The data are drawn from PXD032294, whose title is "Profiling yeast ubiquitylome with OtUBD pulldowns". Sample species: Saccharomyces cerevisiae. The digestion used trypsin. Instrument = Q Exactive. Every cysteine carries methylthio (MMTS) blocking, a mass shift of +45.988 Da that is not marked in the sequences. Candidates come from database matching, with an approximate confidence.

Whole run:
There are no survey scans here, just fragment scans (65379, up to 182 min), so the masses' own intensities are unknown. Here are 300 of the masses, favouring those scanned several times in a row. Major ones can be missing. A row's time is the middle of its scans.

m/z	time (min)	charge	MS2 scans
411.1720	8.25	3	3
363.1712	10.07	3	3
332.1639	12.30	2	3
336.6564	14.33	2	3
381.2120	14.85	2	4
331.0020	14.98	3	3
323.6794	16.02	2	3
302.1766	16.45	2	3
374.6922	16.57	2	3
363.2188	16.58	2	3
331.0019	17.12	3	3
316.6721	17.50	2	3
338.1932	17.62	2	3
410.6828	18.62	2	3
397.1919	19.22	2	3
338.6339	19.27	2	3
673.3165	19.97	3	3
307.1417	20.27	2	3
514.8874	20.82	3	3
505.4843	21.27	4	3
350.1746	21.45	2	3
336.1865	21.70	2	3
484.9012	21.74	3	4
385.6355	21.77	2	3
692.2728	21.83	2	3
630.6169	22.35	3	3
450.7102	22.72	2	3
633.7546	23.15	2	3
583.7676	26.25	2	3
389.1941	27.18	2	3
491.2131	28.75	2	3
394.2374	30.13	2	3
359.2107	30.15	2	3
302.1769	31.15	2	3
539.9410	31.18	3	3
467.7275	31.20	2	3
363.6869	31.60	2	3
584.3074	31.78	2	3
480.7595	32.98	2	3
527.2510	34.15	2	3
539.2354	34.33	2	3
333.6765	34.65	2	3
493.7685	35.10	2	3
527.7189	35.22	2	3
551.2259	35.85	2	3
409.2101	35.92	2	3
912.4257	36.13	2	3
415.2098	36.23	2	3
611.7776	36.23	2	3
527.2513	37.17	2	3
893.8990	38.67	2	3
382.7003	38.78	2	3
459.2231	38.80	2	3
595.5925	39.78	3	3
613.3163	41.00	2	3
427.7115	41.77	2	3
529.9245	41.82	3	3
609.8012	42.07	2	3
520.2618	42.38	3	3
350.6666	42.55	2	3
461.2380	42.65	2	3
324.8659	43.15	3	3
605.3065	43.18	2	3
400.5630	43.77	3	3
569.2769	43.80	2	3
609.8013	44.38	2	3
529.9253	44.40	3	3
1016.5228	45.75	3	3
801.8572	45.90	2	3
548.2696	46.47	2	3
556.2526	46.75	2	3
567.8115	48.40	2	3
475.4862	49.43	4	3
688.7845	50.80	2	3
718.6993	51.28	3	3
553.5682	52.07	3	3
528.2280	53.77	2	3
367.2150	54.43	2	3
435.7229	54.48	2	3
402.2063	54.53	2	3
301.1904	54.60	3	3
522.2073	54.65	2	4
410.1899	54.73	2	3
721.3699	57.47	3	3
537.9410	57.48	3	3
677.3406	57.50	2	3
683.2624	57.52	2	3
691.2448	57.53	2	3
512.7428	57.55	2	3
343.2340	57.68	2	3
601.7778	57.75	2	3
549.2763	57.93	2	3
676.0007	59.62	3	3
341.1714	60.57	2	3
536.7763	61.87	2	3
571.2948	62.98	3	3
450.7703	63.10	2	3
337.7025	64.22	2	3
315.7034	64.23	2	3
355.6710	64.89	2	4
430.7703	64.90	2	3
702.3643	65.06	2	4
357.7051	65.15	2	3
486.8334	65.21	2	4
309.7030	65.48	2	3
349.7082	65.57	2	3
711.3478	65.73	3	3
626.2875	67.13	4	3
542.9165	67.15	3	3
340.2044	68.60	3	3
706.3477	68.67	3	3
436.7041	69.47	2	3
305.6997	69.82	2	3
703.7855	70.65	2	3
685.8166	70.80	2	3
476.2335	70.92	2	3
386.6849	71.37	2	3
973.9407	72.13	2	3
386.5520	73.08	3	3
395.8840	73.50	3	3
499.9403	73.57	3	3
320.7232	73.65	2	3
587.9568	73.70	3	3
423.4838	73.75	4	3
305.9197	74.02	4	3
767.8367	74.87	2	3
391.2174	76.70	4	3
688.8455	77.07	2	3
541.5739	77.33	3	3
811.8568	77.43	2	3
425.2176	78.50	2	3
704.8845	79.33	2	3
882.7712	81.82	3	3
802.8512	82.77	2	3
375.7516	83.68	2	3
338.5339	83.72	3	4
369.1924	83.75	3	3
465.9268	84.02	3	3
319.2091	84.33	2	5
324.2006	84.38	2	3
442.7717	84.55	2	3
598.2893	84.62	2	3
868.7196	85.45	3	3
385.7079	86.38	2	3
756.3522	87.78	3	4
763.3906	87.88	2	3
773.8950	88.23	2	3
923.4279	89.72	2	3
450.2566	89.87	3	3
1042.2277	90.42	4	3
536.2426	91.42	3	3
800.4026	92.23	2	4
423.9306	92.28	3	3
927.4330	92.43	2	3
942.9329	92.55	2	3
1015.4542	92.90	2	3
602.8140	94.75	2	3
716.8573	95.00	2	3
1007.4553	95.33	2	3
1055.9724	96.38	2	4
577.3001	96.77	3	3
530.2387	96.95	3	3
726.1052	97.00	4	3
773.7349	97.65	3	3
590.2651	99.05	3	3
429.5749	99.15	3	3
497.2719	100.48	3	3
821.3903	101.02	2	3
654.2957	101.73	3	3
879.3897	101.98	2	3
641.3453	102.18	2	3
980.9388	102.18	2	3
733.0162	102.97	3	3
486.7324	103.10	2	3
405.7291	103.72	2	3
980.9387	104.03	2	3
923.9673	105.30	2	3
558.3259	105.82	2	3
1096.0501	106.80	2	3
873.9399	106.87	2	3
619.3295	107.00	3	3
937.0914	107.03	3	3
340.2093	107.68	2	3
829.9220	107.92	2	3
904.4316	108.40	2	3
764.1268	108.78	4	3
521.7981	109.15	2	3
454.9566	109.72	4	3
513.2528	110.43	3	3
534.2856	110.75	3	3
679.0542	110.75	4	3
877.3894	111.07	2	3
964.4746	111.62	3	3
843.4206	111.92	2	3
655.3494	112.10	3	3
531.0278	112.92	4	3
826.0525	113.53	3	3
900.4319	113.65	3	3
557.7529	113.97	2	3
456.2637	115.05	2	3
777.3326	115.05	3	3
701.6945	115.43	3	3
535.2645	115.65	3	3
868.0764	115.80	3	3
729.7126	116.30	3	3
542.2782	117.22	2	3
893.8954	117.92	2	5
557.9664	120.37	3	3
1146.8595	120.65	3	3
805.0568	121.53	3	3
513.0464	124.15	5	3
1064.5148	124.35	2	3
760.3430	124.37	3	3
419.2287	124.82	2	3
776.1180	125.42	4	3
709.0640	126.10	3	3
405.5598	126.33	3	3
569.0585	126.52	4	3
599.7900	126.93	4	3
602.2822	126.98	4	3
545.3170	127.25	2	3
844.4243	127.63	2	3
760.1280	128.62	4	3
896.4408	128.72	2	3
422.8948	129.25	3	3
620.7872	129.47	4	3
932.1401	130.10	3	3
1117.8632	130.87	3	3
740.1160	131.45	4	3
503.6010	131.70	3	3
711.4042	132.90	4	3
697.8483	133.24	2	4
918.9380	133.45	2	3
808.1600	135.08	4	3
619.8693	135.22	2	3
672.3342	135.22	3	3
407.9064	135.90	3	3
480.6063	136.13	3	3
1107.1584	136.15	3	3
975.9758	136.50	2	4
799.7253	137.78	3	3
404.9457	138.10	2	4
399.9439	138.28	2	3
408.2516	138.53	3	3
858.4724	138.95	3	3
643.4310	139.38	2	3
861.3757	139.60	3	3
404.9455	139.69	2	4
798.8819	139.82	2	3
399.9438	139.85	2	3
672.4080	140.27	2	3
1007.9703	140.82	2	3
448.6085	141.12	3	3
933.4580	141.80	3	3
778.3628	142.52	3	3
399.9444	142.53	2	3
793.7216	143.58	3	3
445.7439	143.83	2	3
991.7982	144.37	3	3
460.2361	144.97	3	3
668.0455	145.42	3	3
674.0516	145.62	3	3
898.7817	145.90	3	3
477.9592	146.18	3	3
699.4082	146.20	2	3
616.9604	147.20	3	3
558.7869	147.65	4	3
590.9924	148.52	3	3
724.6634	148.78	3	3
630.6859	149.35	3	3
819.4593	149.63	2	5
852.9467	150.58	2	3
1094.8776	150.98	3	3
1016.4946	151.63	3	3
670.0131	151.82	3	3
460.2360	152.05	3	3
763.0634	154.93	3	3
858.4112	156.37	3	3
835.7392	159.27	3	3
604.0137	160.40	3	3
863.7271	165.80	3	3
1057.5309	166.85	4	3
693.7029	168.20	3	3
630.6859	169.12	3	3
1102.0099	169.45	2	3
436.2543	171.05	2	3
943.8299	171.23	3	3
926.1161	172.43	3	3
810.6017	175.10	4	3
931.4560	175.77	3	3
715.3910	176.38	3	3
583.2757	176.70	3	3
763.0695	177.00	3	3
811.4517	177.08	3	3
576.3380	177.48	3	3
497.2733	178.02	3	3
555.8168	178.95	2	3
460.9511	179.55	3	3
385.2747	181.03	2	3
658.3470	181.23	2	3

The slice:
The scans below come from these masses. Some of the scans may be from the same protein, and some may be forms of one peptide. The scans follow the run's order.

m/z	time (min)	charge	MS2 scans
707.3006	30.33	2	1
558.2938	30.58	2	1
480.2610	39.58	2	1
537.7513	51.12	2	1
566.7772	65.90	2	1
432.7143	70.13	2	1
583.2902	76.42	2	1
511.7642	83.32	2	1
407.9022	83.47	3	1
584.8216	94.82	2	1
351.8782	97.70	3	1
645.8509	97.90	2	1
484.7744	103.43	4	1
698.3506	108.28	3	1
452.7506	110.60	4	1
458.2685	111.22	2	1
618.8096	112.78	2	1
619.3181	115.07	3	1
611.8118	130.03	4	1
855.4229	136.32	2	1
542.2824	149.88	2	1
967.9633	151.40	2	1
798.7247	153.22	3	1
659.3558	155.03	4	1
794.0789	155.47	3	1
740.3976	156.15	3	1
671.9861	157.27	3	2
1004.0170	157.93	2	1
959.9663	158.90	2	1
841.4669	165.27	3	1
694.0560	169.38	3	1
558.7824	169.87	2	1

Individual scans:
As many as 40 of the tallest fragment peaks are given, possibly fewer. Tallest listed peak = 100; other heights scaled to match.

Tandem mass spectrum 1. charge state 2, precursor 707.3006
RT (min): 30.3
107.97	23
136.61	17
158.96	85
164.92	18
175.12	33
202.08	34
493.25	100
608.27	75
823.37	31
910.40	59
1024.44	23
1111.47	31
Assignments: 175.12 [y1 +R], 493.25 [y4 +GNF], 608.27 [y5 +N(deam)], 823.37 [y7 +NT], 910.40 [y8 +S], 1024.44 [y9 +N], 1111.47 [y10 +S], 202.08 [b2 +SN]
Candidate: SNTSNSNTN(deam)GNFR (0.98)
Source protein: KH domain-containing protein YLL032C (YLL032C, Q07834)

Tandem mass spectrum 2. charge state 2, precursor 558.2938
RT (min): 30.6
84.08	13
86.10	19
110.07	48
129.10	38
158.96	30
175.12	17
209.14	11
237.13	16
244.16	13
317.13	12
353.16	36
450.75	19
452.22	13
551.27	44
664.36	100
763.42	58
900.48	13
Assignments: 175.12 [y1 +R], 551.27 [y5], 664.36 [y6 +I], 763.42 [y7 +V], 900.48 [y8 +H], 450.75 [y8++], 353.16 [b3 +NTH], 452.22 [b4 +V], 209.14 [internal-HV-CO], 237.13 [internal-HV], 86.10 [L/I immonium], 110.07 [H immonium]
Candidate: NTHVISTTSR (0.99)
Source protein: ATP-dependent helicase FUN30 (FUN30, P31380)

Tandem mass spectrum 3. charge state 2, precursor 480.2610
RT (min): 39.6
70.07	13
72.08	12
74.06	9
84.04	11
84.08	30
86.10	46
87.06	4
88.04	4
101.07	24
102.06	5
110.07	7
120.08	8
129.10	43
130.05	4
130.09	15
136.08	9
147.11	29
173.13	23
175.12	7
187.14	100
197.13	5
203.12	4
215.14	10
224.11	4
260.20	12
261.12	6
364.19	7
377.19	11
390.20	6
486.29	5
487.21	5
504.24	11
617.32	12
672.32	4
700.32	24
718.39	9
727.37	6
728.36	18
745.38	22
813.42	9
Assignments: 147.11 [y1 +K], 390.20 [y3 +NE], 504.24 [y4 +N], 617.32 [y5 +I], 745.38 [y6 +Q], 215.14 [b2 +TI], 129.10 [y1-H2O], 130.09 [y1-NH3], 487.21 [y4-NH3], 727.37 [y6-H2O], 728.36 [y6-NH3], 364.19 [y6-H2O++], 197.13 [b2-H2O], 74.06 [a1], 187.14 [a2], 84.04 [E-H2O immonium], 84.08 [K-NH3 immonium], 86.10 [L/I immonium], 87.06 [N immonium], 101.07 [Q immonium], 102.06 [E immonium]
Candidate: TIQINNEK (0.90); else (ac)-SSTRPELK (0.05)
The fragments do not clearly separate these candidates.
Source protein: Nucleoporin NDC1 (NDC1, P32500)

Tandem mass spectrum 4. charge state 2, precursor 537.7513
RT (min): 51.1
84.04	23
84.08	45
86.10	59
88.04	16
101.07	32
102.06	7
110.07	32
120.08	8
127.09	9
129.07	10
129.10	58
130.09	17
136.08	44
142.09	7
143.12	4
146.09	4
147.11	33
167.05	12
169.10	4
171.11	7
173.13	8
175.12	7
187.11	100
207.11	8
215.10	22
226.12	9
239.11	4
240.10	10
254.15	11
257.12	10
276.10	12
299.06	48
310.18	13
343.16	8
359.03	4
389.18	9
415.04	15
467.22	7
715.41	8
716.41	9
Assignments: none made
Candidate: unassigned

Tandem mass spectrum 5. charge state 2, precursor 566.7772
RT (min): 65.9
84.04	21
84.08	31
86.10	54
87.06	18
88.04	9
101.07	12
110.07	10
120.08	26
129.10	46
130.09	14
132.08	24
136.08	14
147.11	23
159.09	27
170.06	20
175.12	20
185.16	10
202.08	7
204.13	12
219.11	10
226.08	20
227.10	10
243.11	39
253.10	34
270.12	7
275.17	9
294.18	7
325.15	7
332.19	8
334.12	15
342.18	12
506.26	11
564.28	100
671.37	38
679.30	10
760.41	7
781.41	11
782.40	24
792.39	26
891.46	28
Assignments: 147.11 [y1 +K], 204.13 [y2 +G], 332.19 [y3 +Q], 671.37 [y6 +PEL], 334.12 [b2 +WM(ox)], 129.10 [y1-H2O], 130.09 [y1-NH3], 781.41 [y7-H2O], 782.40 [y7-NH3], 270.12 [b2-CH4SO], 84.04 [E-H2O immonium], 84.08 [K-NH3 immonium], 86.10 [L/I immonium], 101.07 [Q immonium], 159.09 [W immonium]
Candidate: WM(ox)QPELQGK (0.99)
Source protein: Tyrosine-protein phosphatase YVH1 (YVH1, Q02256)

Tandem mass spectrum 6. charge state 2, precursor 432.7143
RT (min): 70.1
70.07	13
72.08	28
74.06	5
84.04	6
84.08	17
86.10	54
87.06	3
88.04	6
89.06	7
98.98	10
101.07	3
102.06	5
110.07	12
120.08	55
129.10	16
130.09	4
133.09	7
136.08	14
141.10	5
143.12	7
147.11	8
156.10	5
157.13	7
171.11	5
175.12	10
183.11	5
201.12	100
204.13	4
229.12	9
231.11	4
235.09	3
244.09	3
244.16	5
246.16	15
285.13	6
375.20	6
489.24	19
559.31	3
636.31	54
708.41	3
Assignments: 175.12 [y1 +R], 246.16 [y2 +A], 375.20 [y3 +E], 489.24 [y4 +N], 636.31 [y5 +F], 229.12 [b2 +DI], 88.04 [a1], 201.12 [a2], 244.09 [internal-NE], 84.04 [E-H2O immonium], 86.10 [L/I immonium], 87.06 [N immonium], 102.06 [E immonium], 120.08 [F immonium]
Candidate: DIFNEAR (0.99)
Source protein: ATPase family gene 2 protein (AFG2, P32794)

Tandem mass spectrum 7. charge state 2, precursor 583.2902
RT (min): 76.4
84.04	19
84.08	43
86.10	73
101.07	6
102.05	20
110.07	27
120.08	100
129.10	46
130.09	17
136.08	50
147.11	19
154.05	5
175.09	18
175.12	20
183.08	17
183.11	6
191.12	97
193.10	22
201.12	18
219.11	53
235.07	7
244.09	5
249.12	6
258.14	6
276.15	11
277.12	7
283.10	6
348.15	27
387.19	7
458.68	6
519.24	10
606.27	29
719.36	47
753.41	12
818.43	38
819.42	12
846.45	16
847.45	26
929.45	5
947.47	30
Assignments: 147.11 [y1 +K], 276.15 [y2 +E], 519.24 [y4 +NE], 606.27 [y5 +S], 719.36 [y6 +L], 818.43 [y7 +V], 947.47 [y8 +E], 219.11 [b2 +AF], 348.15 [b3 +E], 129.10 [y1-H2O], 130.09 [y1-NH3], 258.14 [y2-H2O], 387.19 [y3-H2O], 929.45 [y8-H2O], 191.12 [a2], 183.11 [internal-LS-H2O], 201.12 [internal-LS], 244.09 [internal-NE], 249.12 [internal-FE-CO], 277.12 [internal-FE], 84.04 [E-H2O immonium], 84.08 [K-NH3 immonium], 86.10 [L/I immonium], 102.05 [E immonium], 120.08 [F immonium]
Candidate: AFEVLSNEEK (0.99)
Source protein: Protein HLJ1 (HLJ1, P48353)

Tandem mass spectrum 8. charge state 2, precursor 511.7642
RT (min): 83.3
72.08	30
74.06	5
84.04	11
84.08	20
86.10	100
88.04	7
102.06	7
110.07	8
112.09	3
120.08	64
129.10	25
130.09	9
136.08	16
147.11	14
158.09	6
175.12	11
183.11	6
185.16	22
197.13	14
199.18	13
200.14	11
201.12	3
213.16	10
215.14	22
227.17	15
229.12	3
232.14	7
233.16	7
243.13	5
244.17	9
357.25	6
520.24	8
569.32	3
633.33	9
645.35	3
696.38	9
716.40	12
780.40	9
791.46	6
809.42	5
Assignments: 147.11 [y1 +K], 244.17 [y2 +P], 520.24 [y4 +EM(ox)], 633.33 [y5 +L], 780.40 [y6 +F], 243.13 [b2 +EI], 129.10 [y1-H2O], 130.09 [y1-NH3], 716.40 [y6-CH4SO], 102.06 [a1], 215.14 [a2], 84.04 [E-H2O immonium], 84.08 [K-NH3 immonium], 86.10 [L/I immonium], 120.08 [F immonium]
Candidate: EIFLEM(ox)PK (0.99)
Source protein: ATPase family gene 2 protein (AFG2, P32794)

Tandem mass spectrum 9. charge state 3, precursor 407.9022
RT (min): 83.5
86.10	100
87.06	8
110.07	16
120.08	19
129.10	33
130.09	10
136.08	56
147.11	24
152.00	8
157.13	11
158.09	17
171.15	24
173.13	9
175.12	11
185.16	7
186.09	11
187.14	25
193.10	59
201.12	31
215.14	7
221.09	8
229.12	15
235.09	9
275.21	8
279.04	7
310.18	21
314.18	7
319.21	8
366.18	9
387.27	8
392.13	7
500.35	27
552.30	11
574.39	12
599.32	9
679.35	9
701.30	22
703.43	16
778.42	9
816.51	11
Assignments: 147.11 [y1 +K], 275.21 [y2 +K], 574.39 [y5 +SVI], 703.43 [y6 +E], 816.51 [y7 +I], 221.09 [b2 +GY], 129.10 [y1-H2O], 130.09 [y1-NH3], 193.10 [a2], 158.09 [internal-NA-CO], 186.09 [internal-NA], 86.10 [L/I immonium], 87.06 [N immonium], 136.08 [Y immonium]
Candidate: GYNAIESVIKK (0.90)
Source protein: ATP-dependent helicase FUN30 (FUN30, P31380)

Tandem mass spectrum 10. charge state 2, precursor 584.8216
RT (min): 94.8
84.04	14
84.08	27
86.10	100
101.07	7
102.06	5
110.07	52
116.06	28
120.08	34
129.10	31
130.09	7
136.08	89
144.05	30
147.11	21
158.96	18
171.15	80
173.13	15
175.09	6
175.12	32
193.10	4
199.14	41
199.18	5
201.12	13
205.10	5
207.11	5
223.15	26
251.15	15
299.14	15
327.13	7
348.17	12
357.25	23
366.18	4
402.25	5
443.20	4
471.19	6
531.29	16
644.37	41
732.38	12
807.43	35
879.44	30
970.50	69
Assignments: 175.12 [y1 +R], 402.25 [y3 +QV], 531.29 [y4 +E], 644.37 [y5 +L], 807.43 [y6 +Y], 970.50 [y7 +Y], 199.14 [b2 +VV], 171.15 [a2], 299.14 [internal-YY-CO], 327.13 [internal-YY], 84.04 [E-H2O immonium], 86.10 [L/I immonium], 101.07 [Q immonium], 102.06 [E immonium], 136.08 [Y immonium]
Candidate: VVYYLEQVR (0.99)
Source protein: Conserved oligomeric Golgi complex subunit 7 (COG7, P53195)

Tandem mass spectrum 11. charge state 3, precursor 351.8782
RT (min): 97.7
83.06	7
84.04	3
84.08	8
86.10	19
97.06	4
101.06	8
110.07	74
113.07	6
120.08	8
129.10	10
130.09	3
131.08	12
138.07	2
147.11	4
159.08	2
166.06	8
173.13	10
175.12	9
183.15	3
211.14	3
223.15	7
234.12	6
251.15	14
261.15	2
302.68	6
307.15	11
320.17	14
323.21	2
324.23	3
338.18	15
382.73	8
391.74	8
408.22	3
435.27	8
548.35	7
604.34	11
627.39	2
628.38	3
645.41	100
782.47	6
Assignments: 175.12 [y1 +R], 435.27 [y3 +LF], 548.35 [y4 +L], 645.41 [y5 +P], 323.21 [y5++], 782.47 [y6 +H], 391.74 [y6++], 159.08 [b2 +AS], 628.38 [y5-NH3], 131.08 [a2], 183.15 [internal-PL-CO], 211.14 [internal-PL], 223.15 [internal-LH-CO], 251.15 [internal-LH], 320.17 [internal-SLH-H2O], 324.23 [internal-PLL], 338.18 [internal-SLH], 86.10 [L/I immonium], 110.07 [H immonium], 120.08 [F immonium]
Candidate: ASLHPLLFR (0.99)
Source protein: ATP-dependent helicase FUN30 (FUN30, P31380)

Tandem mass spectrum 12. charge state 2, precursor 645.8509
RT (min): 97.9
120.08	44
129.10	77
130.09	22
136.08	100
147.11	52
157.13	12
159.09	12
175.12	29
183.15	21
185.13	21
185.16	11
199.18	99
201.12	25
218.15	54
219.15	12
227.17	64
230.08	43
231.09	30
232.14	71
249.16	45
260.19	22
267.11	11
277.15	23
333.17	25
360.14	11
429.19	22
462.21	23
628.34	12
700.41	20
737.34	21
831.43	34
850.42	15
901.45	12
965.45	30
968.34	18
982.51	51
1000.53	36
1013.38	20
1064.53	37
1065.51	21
Assignments: 147.11 [y1 +K], 260.19 [y2 +I], 737.34 [y6], 850.42 [y7 +I], 965.45 [y8 +D], 1064.53 [y9 +V], 227.17 [b2 +IL], 129.10 [y1-H2O], 130.09 [y1-NH3], 901.45 [y8-CH4SO], 1000.53 [y9-CH4SO], 199.18 [a2]
Candidate: ILVDIM(ox)QSDIK (0.99)
Source protein: Chromosome transmission fidelity protein 18 (CTF18, P49956)

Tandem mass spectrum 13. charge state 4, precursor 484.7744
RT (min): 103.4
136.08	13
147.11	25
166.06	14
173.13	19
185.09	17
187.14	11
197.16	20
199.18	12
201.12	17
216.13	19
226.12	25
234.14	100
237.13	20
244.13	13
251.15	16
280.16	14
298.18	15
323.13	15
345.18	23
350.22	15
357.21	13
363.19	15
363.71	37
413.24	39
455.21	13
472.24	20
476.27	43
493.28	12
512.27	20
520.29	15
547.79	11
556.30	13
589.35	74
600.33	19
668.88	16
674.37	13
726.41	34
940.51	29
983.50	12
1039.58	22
Assignments: 147.11 [y1 +K], 234.14 [y2 +S], 363.19 [y3 +E], 476.27 [y4 +L], 589.35 [y5 +L], 726.41 [y6 +H], 363.71 [y6++], 413.24 [y7++ +V], 940.51 [y8 +D], 1039.58 [y9 +V], 520.29 [y9++], 668.88 [y12++ +PSL], 357.21 [b3 +KLD], 472.24 [b4 +D], 600.33 [b5 +K], 556.30 [b10++], 674.37 [b12++ +VH], 216.13 [y2-H2O], 345.18 [y3-H2O], 455.21 [b4-NH3], 547.79 [b10-NH3++], 173.13 [internal-SL-CO], 185.09 [internal-PS], 201.12 [internal-SL], 237.13 [internal-VH], 244.13 [internal-DK], 251.15 [internal-HL], 280.16 [internal-PSL-H2O], 298.18 [internal-PSL], 350.22 [internal-VHL], 493.28 [internal-HLLE]
Candidate: KLDDKPSLVDVHLLESK (0.99)
Source protein: 26S proteasome regulatory subunit RPN6 (RPN6, Q12377)

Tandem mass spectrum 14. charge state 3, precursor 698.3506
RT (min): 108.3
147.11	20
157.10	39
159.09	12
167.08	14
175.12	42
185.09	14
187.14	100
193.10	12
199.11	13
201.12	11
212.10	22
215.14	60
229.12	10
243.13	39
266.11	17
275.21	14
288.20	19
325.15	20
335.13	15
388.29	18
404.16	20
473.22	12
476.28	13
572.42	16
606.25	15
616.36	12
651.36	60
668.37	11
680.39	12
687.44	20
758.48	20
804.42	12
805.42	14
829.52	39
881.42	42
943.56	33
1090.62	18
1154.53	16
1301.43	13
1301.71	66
Assignments: 147.11 [y1 +K], 275.21 [y2 +K], 388.29 [y3 +L], 572.42 [y5 +AI], 687.44 [y6 +D], 758.48 [y7 +A], 829.52 [y8 +A], 943.56 [y9 +N], 1090.62 [y10 +F], 1301.71 [y12 +PN], 651.36 [y12++], 266.11 [b3-H2O], 335.13 [internal-GYN], 473.22 [internal-NPNF]
Candidate: EGPSSGYNPNFNAADAILKK (0.99)
Source protein: Probable transporter MCH4 (MCH4, Q08268)

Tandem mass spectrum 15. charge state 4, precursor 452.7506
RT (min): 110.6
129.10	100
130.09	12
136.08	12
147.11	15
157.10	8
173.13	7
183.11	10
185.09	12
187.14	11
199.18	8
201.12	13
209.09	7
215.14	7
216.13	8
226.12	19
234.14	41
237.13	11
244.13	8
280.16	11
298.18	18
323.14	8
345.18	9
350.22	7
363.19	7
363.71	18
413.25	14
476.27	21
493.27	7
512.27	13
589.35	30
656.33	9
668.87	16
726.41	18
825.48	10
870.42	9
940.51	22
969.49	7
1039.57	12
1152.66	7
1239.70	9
Against scan 13, this peptide measures about 128.10 Da lighter. The peaks in common include scan 13's y4, y5, y6, y6++, y7++, y8, y9 and y12++.
Assignments: 147.11 [y1 +K], 234.14 [y2 +S], 363.19 [y3 +E], 476.27 [y4 +L], 589.35 [y5 +L], 726.41 [y6 +H], 363.71 [y6++], 825.48 [y7 +V], 413.25 [y7++], 940.51 [y8 +D], 1039.57 [y9 +V], 1152.66 [y10 +L], 1239.70 [y11 +S], 668.87 [y12++ +P], 656.33 [b6], 129.10 [y1-H2O], 130.09 [y1-NH3], 216.13 [y2-H2O], 345.18 [y3-H2O], 201.12 [a2], 157.10 [internal-PS-CO], 185.09 [internal-PS], 237.13 [internal-VH], 244.13 [internal-DK], 280.16 [internal-PSL-H2O], 298.18 [internal-PSL], 350.22 [internal-VHL], 493.27 [internal-HLLE], 512.27 [internal-PSLVD]
Candidate: LDDKPSLVDVHLLESK (0.99)
Source protein: 26S proteasome regulatory subunit RPN6 (RPN6, Q12377)

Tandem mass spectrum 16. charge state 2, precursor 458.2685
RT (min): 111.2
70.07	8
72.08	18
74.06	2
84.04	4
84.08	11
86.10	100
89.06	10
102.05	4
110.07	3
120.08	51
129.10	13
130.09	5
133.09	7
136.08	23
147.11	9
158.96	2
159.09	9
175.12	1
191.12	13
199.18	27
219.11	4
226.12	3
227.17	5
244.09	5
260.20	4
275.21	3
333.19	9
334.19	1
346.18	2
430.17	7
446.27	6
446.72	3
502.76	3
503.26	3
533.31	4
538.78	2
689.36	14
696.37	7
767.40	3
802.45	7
Assignments: 147.11 [y1 +K], 260.20 [y2 +L], 446.27 [y3 +W], 689.36 [y5 +NE], 802.45 [y6 +L], 227.17 [b2 +LL], 129.10 [y1-H2O], 130.09 [y1-NH3], 199.18 [a2], 244.09 [internal-NE], 430.17 [internal-NEW], 84.04 [E-H2O immonium], 84.08 [K-NH3 immonium], 86.10 [L/I immonium], 102.05 [E immonium], 159.09 [W immonium]
Candidate: LLNEWLK (0.98)
Source protein: DNA mismatch repair protein MSH2 (MSH2, P25847)

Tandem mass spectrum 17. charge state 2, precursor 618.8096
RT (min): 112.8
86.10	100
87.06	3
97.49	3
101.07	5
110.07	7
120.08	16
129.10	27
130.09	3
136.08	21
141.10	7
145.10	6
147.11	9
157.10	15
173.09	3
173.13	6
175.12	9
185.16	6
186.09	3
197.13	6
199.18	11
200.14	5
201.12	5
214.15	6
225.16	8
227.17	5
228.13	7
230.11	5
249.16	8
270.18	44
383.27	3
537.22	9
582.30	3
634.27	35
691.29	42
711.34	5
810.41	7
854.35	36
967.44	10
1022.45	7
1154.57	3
Assignments: 147.11 [y1 +K], 537.22 [y5], 634.27 [y6 +P], 691.29 [y7 +G], 854.35 [y8 +Y], 967.44 [y9 +L], 157.10 [b2 +GV], 270.18 [b3 +L], 383.27 [b4 +L], 130.09 [y1-NH3], 129.10 [a2], 199.18 [internal-LL-CO], 227.17 [internal-LL], 86.10 [L/I immonium], 136.08 [Y immonium]
Candidate: GVLLYGPPGCSK (0.99)
Source protein: ATPase family gene 2 protein (AFG2, P32794)

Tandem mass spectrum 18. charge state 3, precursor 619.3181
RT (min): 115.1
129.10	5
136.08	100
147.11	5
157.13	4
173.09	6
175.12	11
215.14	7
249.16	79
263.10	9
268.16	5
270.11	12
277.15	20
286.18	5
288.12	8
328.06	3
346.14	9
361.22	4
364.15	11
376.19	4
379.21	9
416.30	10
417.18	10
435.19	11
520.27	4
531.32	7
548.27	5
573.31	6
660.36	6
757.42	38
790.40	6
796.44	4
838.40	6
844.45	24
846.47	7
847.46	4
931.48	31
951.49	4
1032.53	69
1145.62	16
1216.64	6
Assignments: 175.12 [y1 +R], 416.30 [y3 +IK], 531.32 [y4 +D], 660.36 [y5 +E], 757.42 [y6 +P], 379.21 [y6++], 844.45 [y7 +S], 931.48 [y8 +S], 1032.53 [y9 +T], 1145.62 [y10 +I], 573.31 [y10++], 1216.64 [y11 +A], 790.40 [y14++ +FDT], 277.15 [b2 +YL], 249.16 [a2], 173.09 [internal-TA], 215.14 [internal-IT], 263.10 [internal-FD], 268.16 [internal-TAI-H2O], 270.11 [internal-DTA-H2O], 286.18 [internal-TAI], 288.12 [internal-DTA], 346.14 [internal-FDT-H2O], 364.15 [internal-FDT], 376.19 [internal-LFD], 435.19 [internal-FDTA], 136.08 [Y immonium]
Candidate: YLFDTAITSSPEDIKR (0.99)
Source protein: Phosphatidylinositol 4-kinase STT4 (STT4, P37297)

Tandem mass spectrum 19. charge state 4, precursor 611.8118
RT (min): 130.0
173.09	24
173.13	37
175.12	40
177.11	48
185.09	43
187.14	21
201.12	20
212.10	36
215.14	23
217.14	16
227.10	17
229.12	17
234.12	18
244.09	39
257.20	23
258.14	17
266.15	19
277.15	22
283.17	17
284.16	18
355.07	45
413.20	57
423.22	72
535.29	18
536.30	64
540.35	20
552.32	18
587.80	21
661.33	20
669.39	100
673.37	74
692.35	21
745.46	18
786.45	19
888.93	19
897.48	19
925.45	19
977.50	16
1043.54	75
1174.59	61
Assignments: 423.22 [y3 +FEK], 536.30 [y4 +L], 673.37 [y5 +H], 786.45 [y6 +L], 1043.54 [y8 +EQ], 1174.59 [y9 +M], 587.80 [y9++], 661.33 [y10++ +F], 257.20 [b2 +KK], 540.35 [b5 +PSV], 669.39 [b6 +E], 258.14 [y2-H2O], 897.48 [y7-NH3], 185.09 [internal-PS], 201.12 [internal-VE-CO], 212.10 [internal-PN], 227.10 [internal-EP], 229.12 [internal-VE], 244.09 [internal-NE], 266.15 [internal-PSV-H2O], 284.16 [internal-PSV], 413.20 [internal-PSVE]
Candidate: KKPSVEPNENFMEQLHLFEK (0.99)
Source protein: Tyrosine-protein phosphatase YVH1 (YVH1, Q02256)

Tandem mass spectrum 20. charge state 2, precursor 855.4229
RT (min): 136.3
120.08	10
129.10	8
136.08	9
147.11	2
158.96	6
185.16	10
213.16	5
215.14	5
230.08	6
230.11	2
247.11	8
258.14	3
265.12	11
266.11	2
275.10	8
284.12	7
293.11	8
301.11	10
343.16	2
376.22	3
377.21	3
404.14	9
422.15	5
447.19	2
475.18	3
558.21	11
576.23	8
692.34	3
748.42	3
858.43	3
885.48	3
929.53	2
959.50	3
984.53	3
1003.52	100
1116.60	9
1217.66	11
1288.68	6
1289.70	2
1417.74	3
Assignments: 377.21 [y3 +TTR], 692.34 [y5 +WE], 1003.52 [y8 +PTL], 1116.60 [y9 +I], 1217.66 [y10 +T], 1288.68 [y11 +A], 1417.74 [y12 +E], 293.11 [b2 +EY], 422.15 [b3 +E], 275.10 [b2-H2O], 404.14 [b3-H2O], 475.18 [b4-H2O], 576.23 [b5-H2O], 265.12 [a2], 215.14 [internal-TI], 136.08 [Y immonium]
Candidate: EYEATIPTLWETTR (0.99)
Source protein: Alpha-1,2 mannosyltransferase KTR1 (KTR1, P27810)

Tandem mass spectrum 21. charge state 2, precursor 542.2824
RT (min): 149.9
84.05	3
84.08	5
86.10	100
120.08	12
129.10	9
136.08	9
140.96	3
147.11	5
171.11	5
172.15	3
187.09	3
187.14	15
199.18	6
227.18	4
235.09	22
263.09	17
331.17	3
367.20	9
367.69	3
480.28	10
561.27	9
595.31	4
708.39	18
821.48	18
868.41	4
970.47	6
Assignments: 147.11 [y1 +K], 367.20 [y3 +GY], 480.28 [y4 +L], 595.31 [y5 +D], 708.39 [y6 +L], 821.48 [y7 +L], 970.47 [y8 +C], 263.09 [b2 +LC], 129.10 [y1-H2O], 235.09 [a2], 171.11 [internal-LG], 199.18 [internal-LL-CO], 227.18 [internal-LL], 84.08 [K-NH3 immonium], 86.10 [L/I immonium], 136.08 [Y immonium]
Candidate: LCLLDLGYK (0.99)
Source protein: DNA mismatch repair protein MSH2 (MSH2, P25847)

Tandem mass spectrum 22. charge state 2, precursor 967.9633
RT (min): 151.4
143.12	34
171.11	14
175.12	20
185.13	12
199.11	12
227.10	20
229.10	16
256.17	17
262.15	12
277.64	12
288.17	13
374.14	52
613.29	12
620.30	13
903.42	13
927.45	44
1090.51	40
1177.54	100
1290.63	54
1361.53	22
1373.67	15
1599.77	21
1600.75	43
Assignments: 175.12 [y1 +R], 927.45 [y7], 1090.51 [y8 +Y], 1177.54 [y9 +S], 1290.63 [y10 +L], 171.11 [b2 +GI], 1373.67 [y11-CH4SO], 143.12 [a2], 185.13 [internal-AL], 199.11 [internal-TP], 227.10 [internal-PE], 374.14 [internal-PEM(ox)]
Candidate: GITPEM(ox)LSYYEEFALR (0.90)
Source protein: ATPase family gene 2 protein (AFG2, P32794)

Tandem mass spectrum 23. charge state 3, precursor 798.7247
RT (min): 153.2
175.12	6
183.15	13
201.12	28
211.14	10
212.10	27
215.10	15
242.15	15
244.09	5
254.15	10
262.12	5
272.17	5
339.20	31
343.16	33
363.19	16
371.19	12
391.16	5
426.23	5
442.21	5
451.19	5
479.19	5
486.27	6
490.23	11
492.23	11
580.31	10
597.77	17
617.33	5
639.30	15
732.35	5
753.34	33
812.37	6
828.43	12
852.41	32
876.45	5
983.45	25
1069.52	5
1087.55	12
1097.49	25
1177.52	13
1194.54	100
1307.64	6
Assignments: 363.19 [y3 +SEK], 492.23 [y4 +E], 639.30 [y5 +F], 753.34 [y6 +N], 852.41 [y7 +V], 983.45 [y8 +M], 1097.49 [y9 +N], 1194.54 [y10 +P], 597.77 [y10++], 1307.64 [y11 +L], 215.10 [b2 +VD], 343.16 [b3 +Q], 490.23 [b4 +F], 828.43 [b7 +PLQ], 1087.55 [b10 +STA], 1177.52 [y10-NH3], 1069.52 [b10-H2O], 183.15 [internal-PL-CO], 211.14 [internal-PL], 212.10 [internal-PN], 242.15 [internal-LQ], 244.09 [internal-DQ], 262.12 [internal-NF], 339.20 [internal-PLQ], 391.16 [internal-DQF], 426.23 [internal-PLQS], 442.21 [internal-PNMV], 486.27 [internal-QFPL]
Candidate: VDQFPLQSTALPNMVNFESEK (0.99)
Source protein: Tyrosine-protein phosphatase YVH1 (YVH1, Q02256)

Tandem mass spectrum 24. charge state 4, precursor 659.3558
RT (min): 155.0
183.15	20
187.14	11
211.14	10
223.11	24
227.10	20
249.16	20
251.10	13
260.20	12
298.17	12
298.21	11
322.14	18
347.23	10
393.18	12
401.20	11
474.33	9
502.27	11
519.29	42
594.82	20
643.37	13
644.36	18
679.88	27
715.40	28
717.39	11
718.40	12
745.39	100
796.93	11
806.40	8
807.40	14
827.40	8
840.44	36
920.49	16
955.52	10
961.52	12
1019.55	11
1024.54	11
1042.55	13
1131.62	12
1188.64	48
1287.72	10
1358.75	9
Assignments: 260.20 [y2 +LK], 347.23 [y3 +S], 718.40 [y6 +EIE], 961.52 [y8 +DK], 1131.62 [y10 +GL], 1188.64 [y11 +G], 594.82 [y11++], 1287.72 [y12 +V], 644.36 [y12++], 1358.75 [y13 +A], 679.88 [y13++], 715.40 [y14++ +A], 796.93 [y15++ +Y], 840.44 [y16++ +S], 519.29 [b4], 745.39 [b6 +PE], 955.52 [b8 +PL], 1042.55 [b9 +S], 502.27 [b4-NH3], 1024.54 [b9-H2O], 717.39 [a6], 183.15 [internal-LP-CO], 211.14 [internal-LP], 223.11 [internal-SY-CO], 227.10 [internal-PE], 251.10 [internal-SY], 298.17 [internal-PLS], 322.14 [internal-SYA], 393.18 [internal-SYAA]
Candidate: KYNLPEPLSYAAVGGLDKEIESLK (0.99)
Source protein: ATPase family gene 2 protein (AFG2, P32794)

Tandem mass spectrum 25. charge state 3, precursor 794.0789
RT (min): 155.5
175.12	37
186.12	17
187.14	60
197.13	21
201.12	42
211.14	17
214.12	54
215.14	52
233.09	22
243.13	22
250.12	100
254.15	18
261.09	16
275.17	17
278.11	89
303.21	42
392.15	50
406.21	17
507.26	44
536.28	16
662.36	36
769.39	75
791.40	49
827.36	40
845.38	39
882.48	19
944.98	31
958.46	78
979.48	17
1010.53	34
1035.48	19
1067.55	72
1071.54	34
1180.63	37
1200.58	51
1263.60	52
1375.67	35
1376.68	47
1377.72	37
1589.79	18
Assignments: 275.17 [y3 +GAK], 406.21 [y4 +M], 507.26 [y5 +T], 769.39 [y7 +YV], 882.48 [y8 +L], 1010.53 [y9 +Q], 1067.55 [y10 +G], 1180.63 [y11 +L], 845.38 [b7], 958.46 [b8 +I], 1071.54 [b9 +L], 536.28 [b9++], 1200.58 [b10 +E], 201.12 [y2-NH3], 827.36 [b7-H2O], 979.48 [b17-NH3++], 215.14 [internal-LE-CO], 243.13 [internal-LE]
Candidate: RNEQETSILELGQLYVTMGAK (0.99)
Source protein: 26S proteasome regulatory subunit RPN6 (RPN6, Q12377)

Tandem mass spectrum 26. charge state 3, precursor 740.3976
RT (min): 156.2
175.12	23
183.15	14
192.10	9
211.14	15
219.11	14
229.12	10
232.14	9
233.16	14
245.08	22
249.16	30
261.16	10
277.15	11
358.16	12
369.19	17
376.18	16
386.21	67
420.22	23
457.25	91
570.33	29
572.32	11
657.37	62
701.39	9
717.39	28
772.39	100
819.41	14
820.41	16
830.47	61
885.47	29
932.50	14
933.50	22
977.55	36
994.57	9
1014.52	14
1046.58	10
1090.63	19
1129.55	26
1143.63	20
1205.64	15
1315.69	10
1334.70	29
Assignments: 175.12 [y1 +R], 386.21 [y3 +PN], 457.25 [y4 +A], 570.33 [y5 +I], 657.37 [y6 +S], 772.39 [y7 +D], 885.47 [y8 +I], 1014.52 [y9 +E], 1129.55 [y10 +D], 420.22 [b3 +KYQ], 717.39 [b6 +PSI], 830.47 [b7 +I], 977.55 [b8 +F], 1090.63 [b9 +I], 1205.64 [b10 +D], 1334.70 [b11 +E], 369.19 [y3-NH3], 277.15 [y5-NH3++], 229.12 [internal-ID], 233.16 [internal-IF-CO], 245.08 [internal-DE], 261.16 [internal-IF], 358.16 [internal-IDE], 376.18 [internal-FID]
Candidate: KYQPSIIFIDEIDSIAPNR (0.99)
Source protein: ATPase family gene 2 protein (AFG2, P32794)

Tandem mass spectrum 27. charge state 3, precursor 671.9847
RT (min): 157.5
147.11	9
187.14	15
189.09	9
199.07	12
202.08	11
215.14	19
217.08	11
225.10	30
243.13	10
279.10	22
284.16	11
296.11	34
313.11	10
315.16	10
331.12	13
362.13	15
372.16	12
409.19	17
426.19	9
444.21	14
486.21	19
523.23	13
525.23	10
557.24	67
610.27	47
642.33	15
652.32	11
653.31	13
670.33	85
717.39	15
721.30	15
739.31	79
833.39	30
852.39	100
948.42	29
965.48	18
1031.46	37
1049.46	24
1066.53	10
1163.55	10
Assignments: 147.11 [y1 +K], 296.11 [y2 +C], 409.19 [y3 +L], 523.23 [y4 +N], 610.27 [y5 +S], 739.31 [y6 +E], 852.39 [y7 +L], 965.48 [y8 +L], 1066.53 [y9 +T], 225.10 [b2 +SH], 372.16 [b3 +F], 486.21 [b4 +N], 557.24 [b5 +A], 670.33 [b6 +L], 833.39 [b7 +Y], 948.42 [b8 +D], 1049.46 [b9 +T], 525.23 [b9++], 721.30 [y6-H2O], 1163.55 [y10-H2O], 652.32 [b6-H2O], 653.31 [b6-NH3], 1031.46 [b9-H2O], 642.33 [a6], 187.14 [internal-TL-CO], 189.09 [internal-DT-CO], 199.07 [internal-DT-H2O], 202.08 [internal-SN], 215.14 [internal-TL], 217.08 [internal-DT], 243.13 [internal-LE], 279.10 [internal-YD], 313.11 [internal-ESN-H2O], 315.16 [internal-SNL], 331.12 [internal-ESN], 444.21 [internal-LESN]
Candidate: SHFNALYDTLLESNLCK (0.99)
Source protein: 26S proteasome regulatory subunit RPN6 (RPN6, Q12377)

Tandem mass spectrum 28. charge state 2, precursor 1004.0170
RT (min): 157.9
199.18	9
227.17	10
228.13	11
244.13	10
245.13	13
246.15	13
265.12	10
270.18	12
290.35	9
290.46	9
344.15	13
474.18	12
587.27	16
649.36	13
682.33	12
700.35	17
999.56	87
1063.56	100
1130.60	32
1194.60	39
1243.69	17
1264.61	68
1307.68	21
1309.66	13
Assignments: 649.36 [y5], 1063.56 [y9], 1194.60 [y10 +M], 1307.68 [y11 +I], 227.17 [b2 +LL], 700.35 [b7], 999.56 [y9-CH4SO], 1130.60 [y10-CH4SO], 1243.69 [y11-CH4SO], 682.33 [b7-H2O], 199.18 [a2], 244.13 [internal-SGV], 270.18 [internal-GVI], 344.15 [internal-LDD]
Candidate: LLDDSGVIMPGM(ox)IFQNLK (0.90)
Source protein: ATPase family gene 2 protein (AFG2, P32794)

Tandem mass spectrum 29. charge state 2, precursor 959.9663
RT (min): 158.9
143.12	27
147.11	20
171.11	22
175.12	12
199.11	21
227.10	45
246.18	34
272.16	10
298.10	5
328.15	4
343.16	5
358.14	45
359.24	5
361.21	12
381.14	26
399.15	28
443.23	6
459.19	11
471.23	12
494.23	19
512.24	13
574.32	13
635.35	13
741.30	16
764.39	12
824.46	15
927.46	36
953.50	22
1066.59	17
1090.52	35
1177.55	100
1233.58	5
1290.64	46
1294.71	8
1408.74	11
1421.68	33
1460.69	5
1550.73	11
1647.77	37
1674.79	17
Relative to scan 22, this peptide measures about 15.99 Da lighter. Shared peaks include that scan's b2, y1, y7, y8, y9 and y10.
Assignments: 175.12 [y1 +R], 359.24 [y3 +AL], 635.35 [y5 +EF], 764.39 [y6 +E], 927.46 [y7 +Y], 1090.52 [y8 +Y], 1177.55 [y9 +S], 1290.64 [y10 +L], 1421.68 [y11 +M], 1550.73 [y12 +E], 1647.77 [y13 +P], 171.11 [b2 +GI], 272.16 [b3 +T], 143.12 [a2], 199.11 [internal-TP], 227.10 [internal-PE], 328.15 [internal-TPE], 358.14 [internal-PEM], 459.19 [internal-TPEM], 471.23 [internal-PEML]
Candidate: GITPEMLSYYEEFALR (0.99)
Source protein: ATPase family gene 2 protein (AFG2, P32794)

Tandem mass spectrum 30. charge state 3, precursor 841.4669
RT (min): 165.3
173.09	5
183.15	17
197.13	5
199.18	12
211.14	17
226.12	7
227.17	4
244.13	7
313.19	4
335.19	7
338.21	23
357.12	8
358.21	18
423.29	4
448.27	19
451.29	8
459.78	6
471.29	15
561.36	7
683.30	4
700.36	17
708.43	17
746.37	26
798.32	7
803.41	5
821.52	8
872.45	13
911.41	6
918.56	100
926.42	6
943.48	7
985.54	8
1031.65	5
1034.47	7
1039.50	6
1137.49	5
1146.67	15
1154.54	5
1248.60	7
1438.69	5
Assignments: 335.19 [y3 +STK], 448.27 [y4 +L], 561.36 [y5 +I], 708.43 [y6 +F], 821.52 [y7 +I], 918.56 [y8 +P], 459.78 [y8++], 1031.65 [y9 +I], 1146.67 [y10 +D], 338.21 [b3 +(pyro)-QLL], 451.29 [b4 +I], 1248.60 [b10], 746.37 [b12++ +KD], 197.13 [a2], 183.15 [internal-IP-CO], 199.18 [internal-LL-CO], 211.14 [internal-IP], 227.17 [internal-LL], 244.13 [internal-DK], 358.21 [internal-PIF], 471.29 [internal-IPIF]
Candidate: (pyro)-QLLIDKFYEDKDIPIFILSTK (0.99)
Source protein: ATP-dependent helicase FUN30 (FUN30, P31380)

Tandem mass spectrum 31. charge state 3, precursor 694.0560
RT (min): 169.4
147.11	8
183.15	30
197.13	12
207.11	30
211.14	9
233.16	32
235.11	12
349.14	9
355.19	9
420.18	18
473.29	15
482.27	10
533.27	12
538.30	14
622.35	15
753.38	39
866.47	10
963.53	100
Assignments: 147.11 [y1 +K], 622.35 [y5], 753.38 [y6 +M], 866.47 [y7 +I], 963.53 [y8 +P], 482.27 [y8++], 235.11 [b2 +SF], 349.14 [b3 +N], 420.18 [b4 +A], 533.27 [b5 +I], 207.11 [a2], 183.15 [internal-PI-CO], 197.13 [internal-VP], 211.14 [internal-PI]
Candidate: SFNAILGTLTVPIMFNTLK (0.99)
Source protein: Dolichyl-phosphate-mannose--protein mannosyltransferase 4 (PMT4, P46971)

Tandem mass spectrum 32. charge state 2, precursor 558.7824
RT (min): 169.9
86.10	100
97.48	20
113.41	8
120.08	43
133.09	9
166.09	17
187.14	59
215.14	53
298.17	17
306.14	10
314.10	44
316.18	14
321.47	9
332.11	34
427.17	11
Assignments: 215.14 [b2 +TI], 187.14 [a2], 316.18 [a3], 86.10 [L/I immonium]
Candidate: TIEPEWDVK (0.60); else none of these (0.40)
Source protein: Calcium-channel protein CCH1 (CCH1, P50077), if the peptide is right

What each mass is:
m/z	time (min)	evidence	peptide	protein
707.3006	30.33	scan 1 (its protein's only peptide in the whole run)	SNTSNSNTN(deam)GNFR	YLL032C (rests on one peptide)
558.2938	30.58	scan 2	NTHVISTTSR	FUN30
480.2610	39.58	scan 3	TIQINNEK	NDC1
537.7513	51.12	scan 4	unknown	-
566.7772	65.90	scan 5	WM(ox)QPELQGK	YVH1
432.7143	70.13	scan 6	DIFNEAR	AFG2
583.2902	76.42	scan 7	AFEVLSNEEK	HLJ1
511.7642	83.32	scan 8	EIFLEM(ox)PK	AFG2
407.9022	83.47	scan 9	GYNAIESVIKK	FUN30
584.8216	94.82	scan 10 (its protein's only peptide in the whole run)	VVYYLEQVR	COG7 (rests on one peptide)
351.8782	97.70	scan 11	ASLHPLLFR	FUN30
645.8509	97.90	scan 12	ILVDIM(ox)QSDIK	CTF18
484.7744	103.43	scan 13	KLDDKPSLVDVHLLESK	RPN6
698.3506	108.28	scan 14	EGPSSGYNPNFNAADAILKK	MCH4
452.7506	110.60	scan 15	LDDKPSLVDVHLLESK	RPN6
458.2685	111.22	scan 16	LLNEWLK	MSH2
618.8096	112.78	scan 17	GVLLYGPPGCSK	AFG2
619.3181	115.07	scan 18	YLFDTAITSSPEDIKR	STT4
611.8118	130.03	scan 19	KKPSVEPNENFMEQLHLFEK	YVH1
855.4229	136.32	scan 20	EYEATIPTLWETTR	KTR1
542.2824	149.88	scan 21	LCLLDLGYK	MSH2
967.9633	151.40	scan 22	GITPEM(ox)LSYYEEFALR	AFG2
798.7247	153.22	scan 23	VDQFPLQSTALPNMVNFESEK	YVH1
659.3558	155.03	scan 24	KYNLPEPLSYAAVGGLDKEIESLK	AFG2
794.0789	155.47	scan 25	RNEQETSILELGQLYVTMGAK	RPN6
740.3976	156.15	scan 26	KYQPSIIFIDEIDSIAPNR	AFG2
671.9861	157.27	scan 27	SHFNALYDTLLESNLCK	RPN6
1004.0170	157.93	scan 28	LLDDSGVIMPGM(ox)IFQNLK	AFG2
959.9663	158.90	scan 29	GITPEMLSYYEEFALR	AFG2
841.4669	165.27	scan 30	(pyro)-QLLIDKFYEDKDIPIFILSTK	FUN30
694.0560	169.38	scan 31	SFNAILGTLTVPIMFNTLK	PMT4
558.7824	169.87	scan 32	TIEPEWDVK (uncertain)	CCH1, if the peptide is right

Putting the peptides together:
- Scans 2, 9, 11 and 30: 4 peptides of ATP-dependent helicase FUN30 (FUN30, P31380). These scans cover residues 363-373, 540-549, 874-882 and 1006-1026 of its 1131 residues.
- Scans 5, 19 and 23: 3 peptides of Tyrosine-protein phosphatase YVH1 (YVH1, Q02256). These scans cover residues 150-169, 290-298 and 341-361 of its 364 residues.
- Scans 6, 8, 17, 22, 24, 26, 28 and 29: 7 peptides of ATPase family gene 2 protein (AFG2, P32794). These scans cover residues 151-168, 235-258, 329-354, 505-512, 552-563 and 760-775 of its 780 residues.
- Scans 13, 15, 25 and 27: 4 peptides of 26S proteasome regulatory subunit RPN6 (RPN6, Q12377). These scans cover residues 51-71, 167-183 and 333-349 of its 434 residues.
- Scans 16 and 21: 2 peptides of DNA mismatch repair protein MSH2 (MSH2, P25847). These scans cover residues 97-105 and 353-359 of its 964 residues.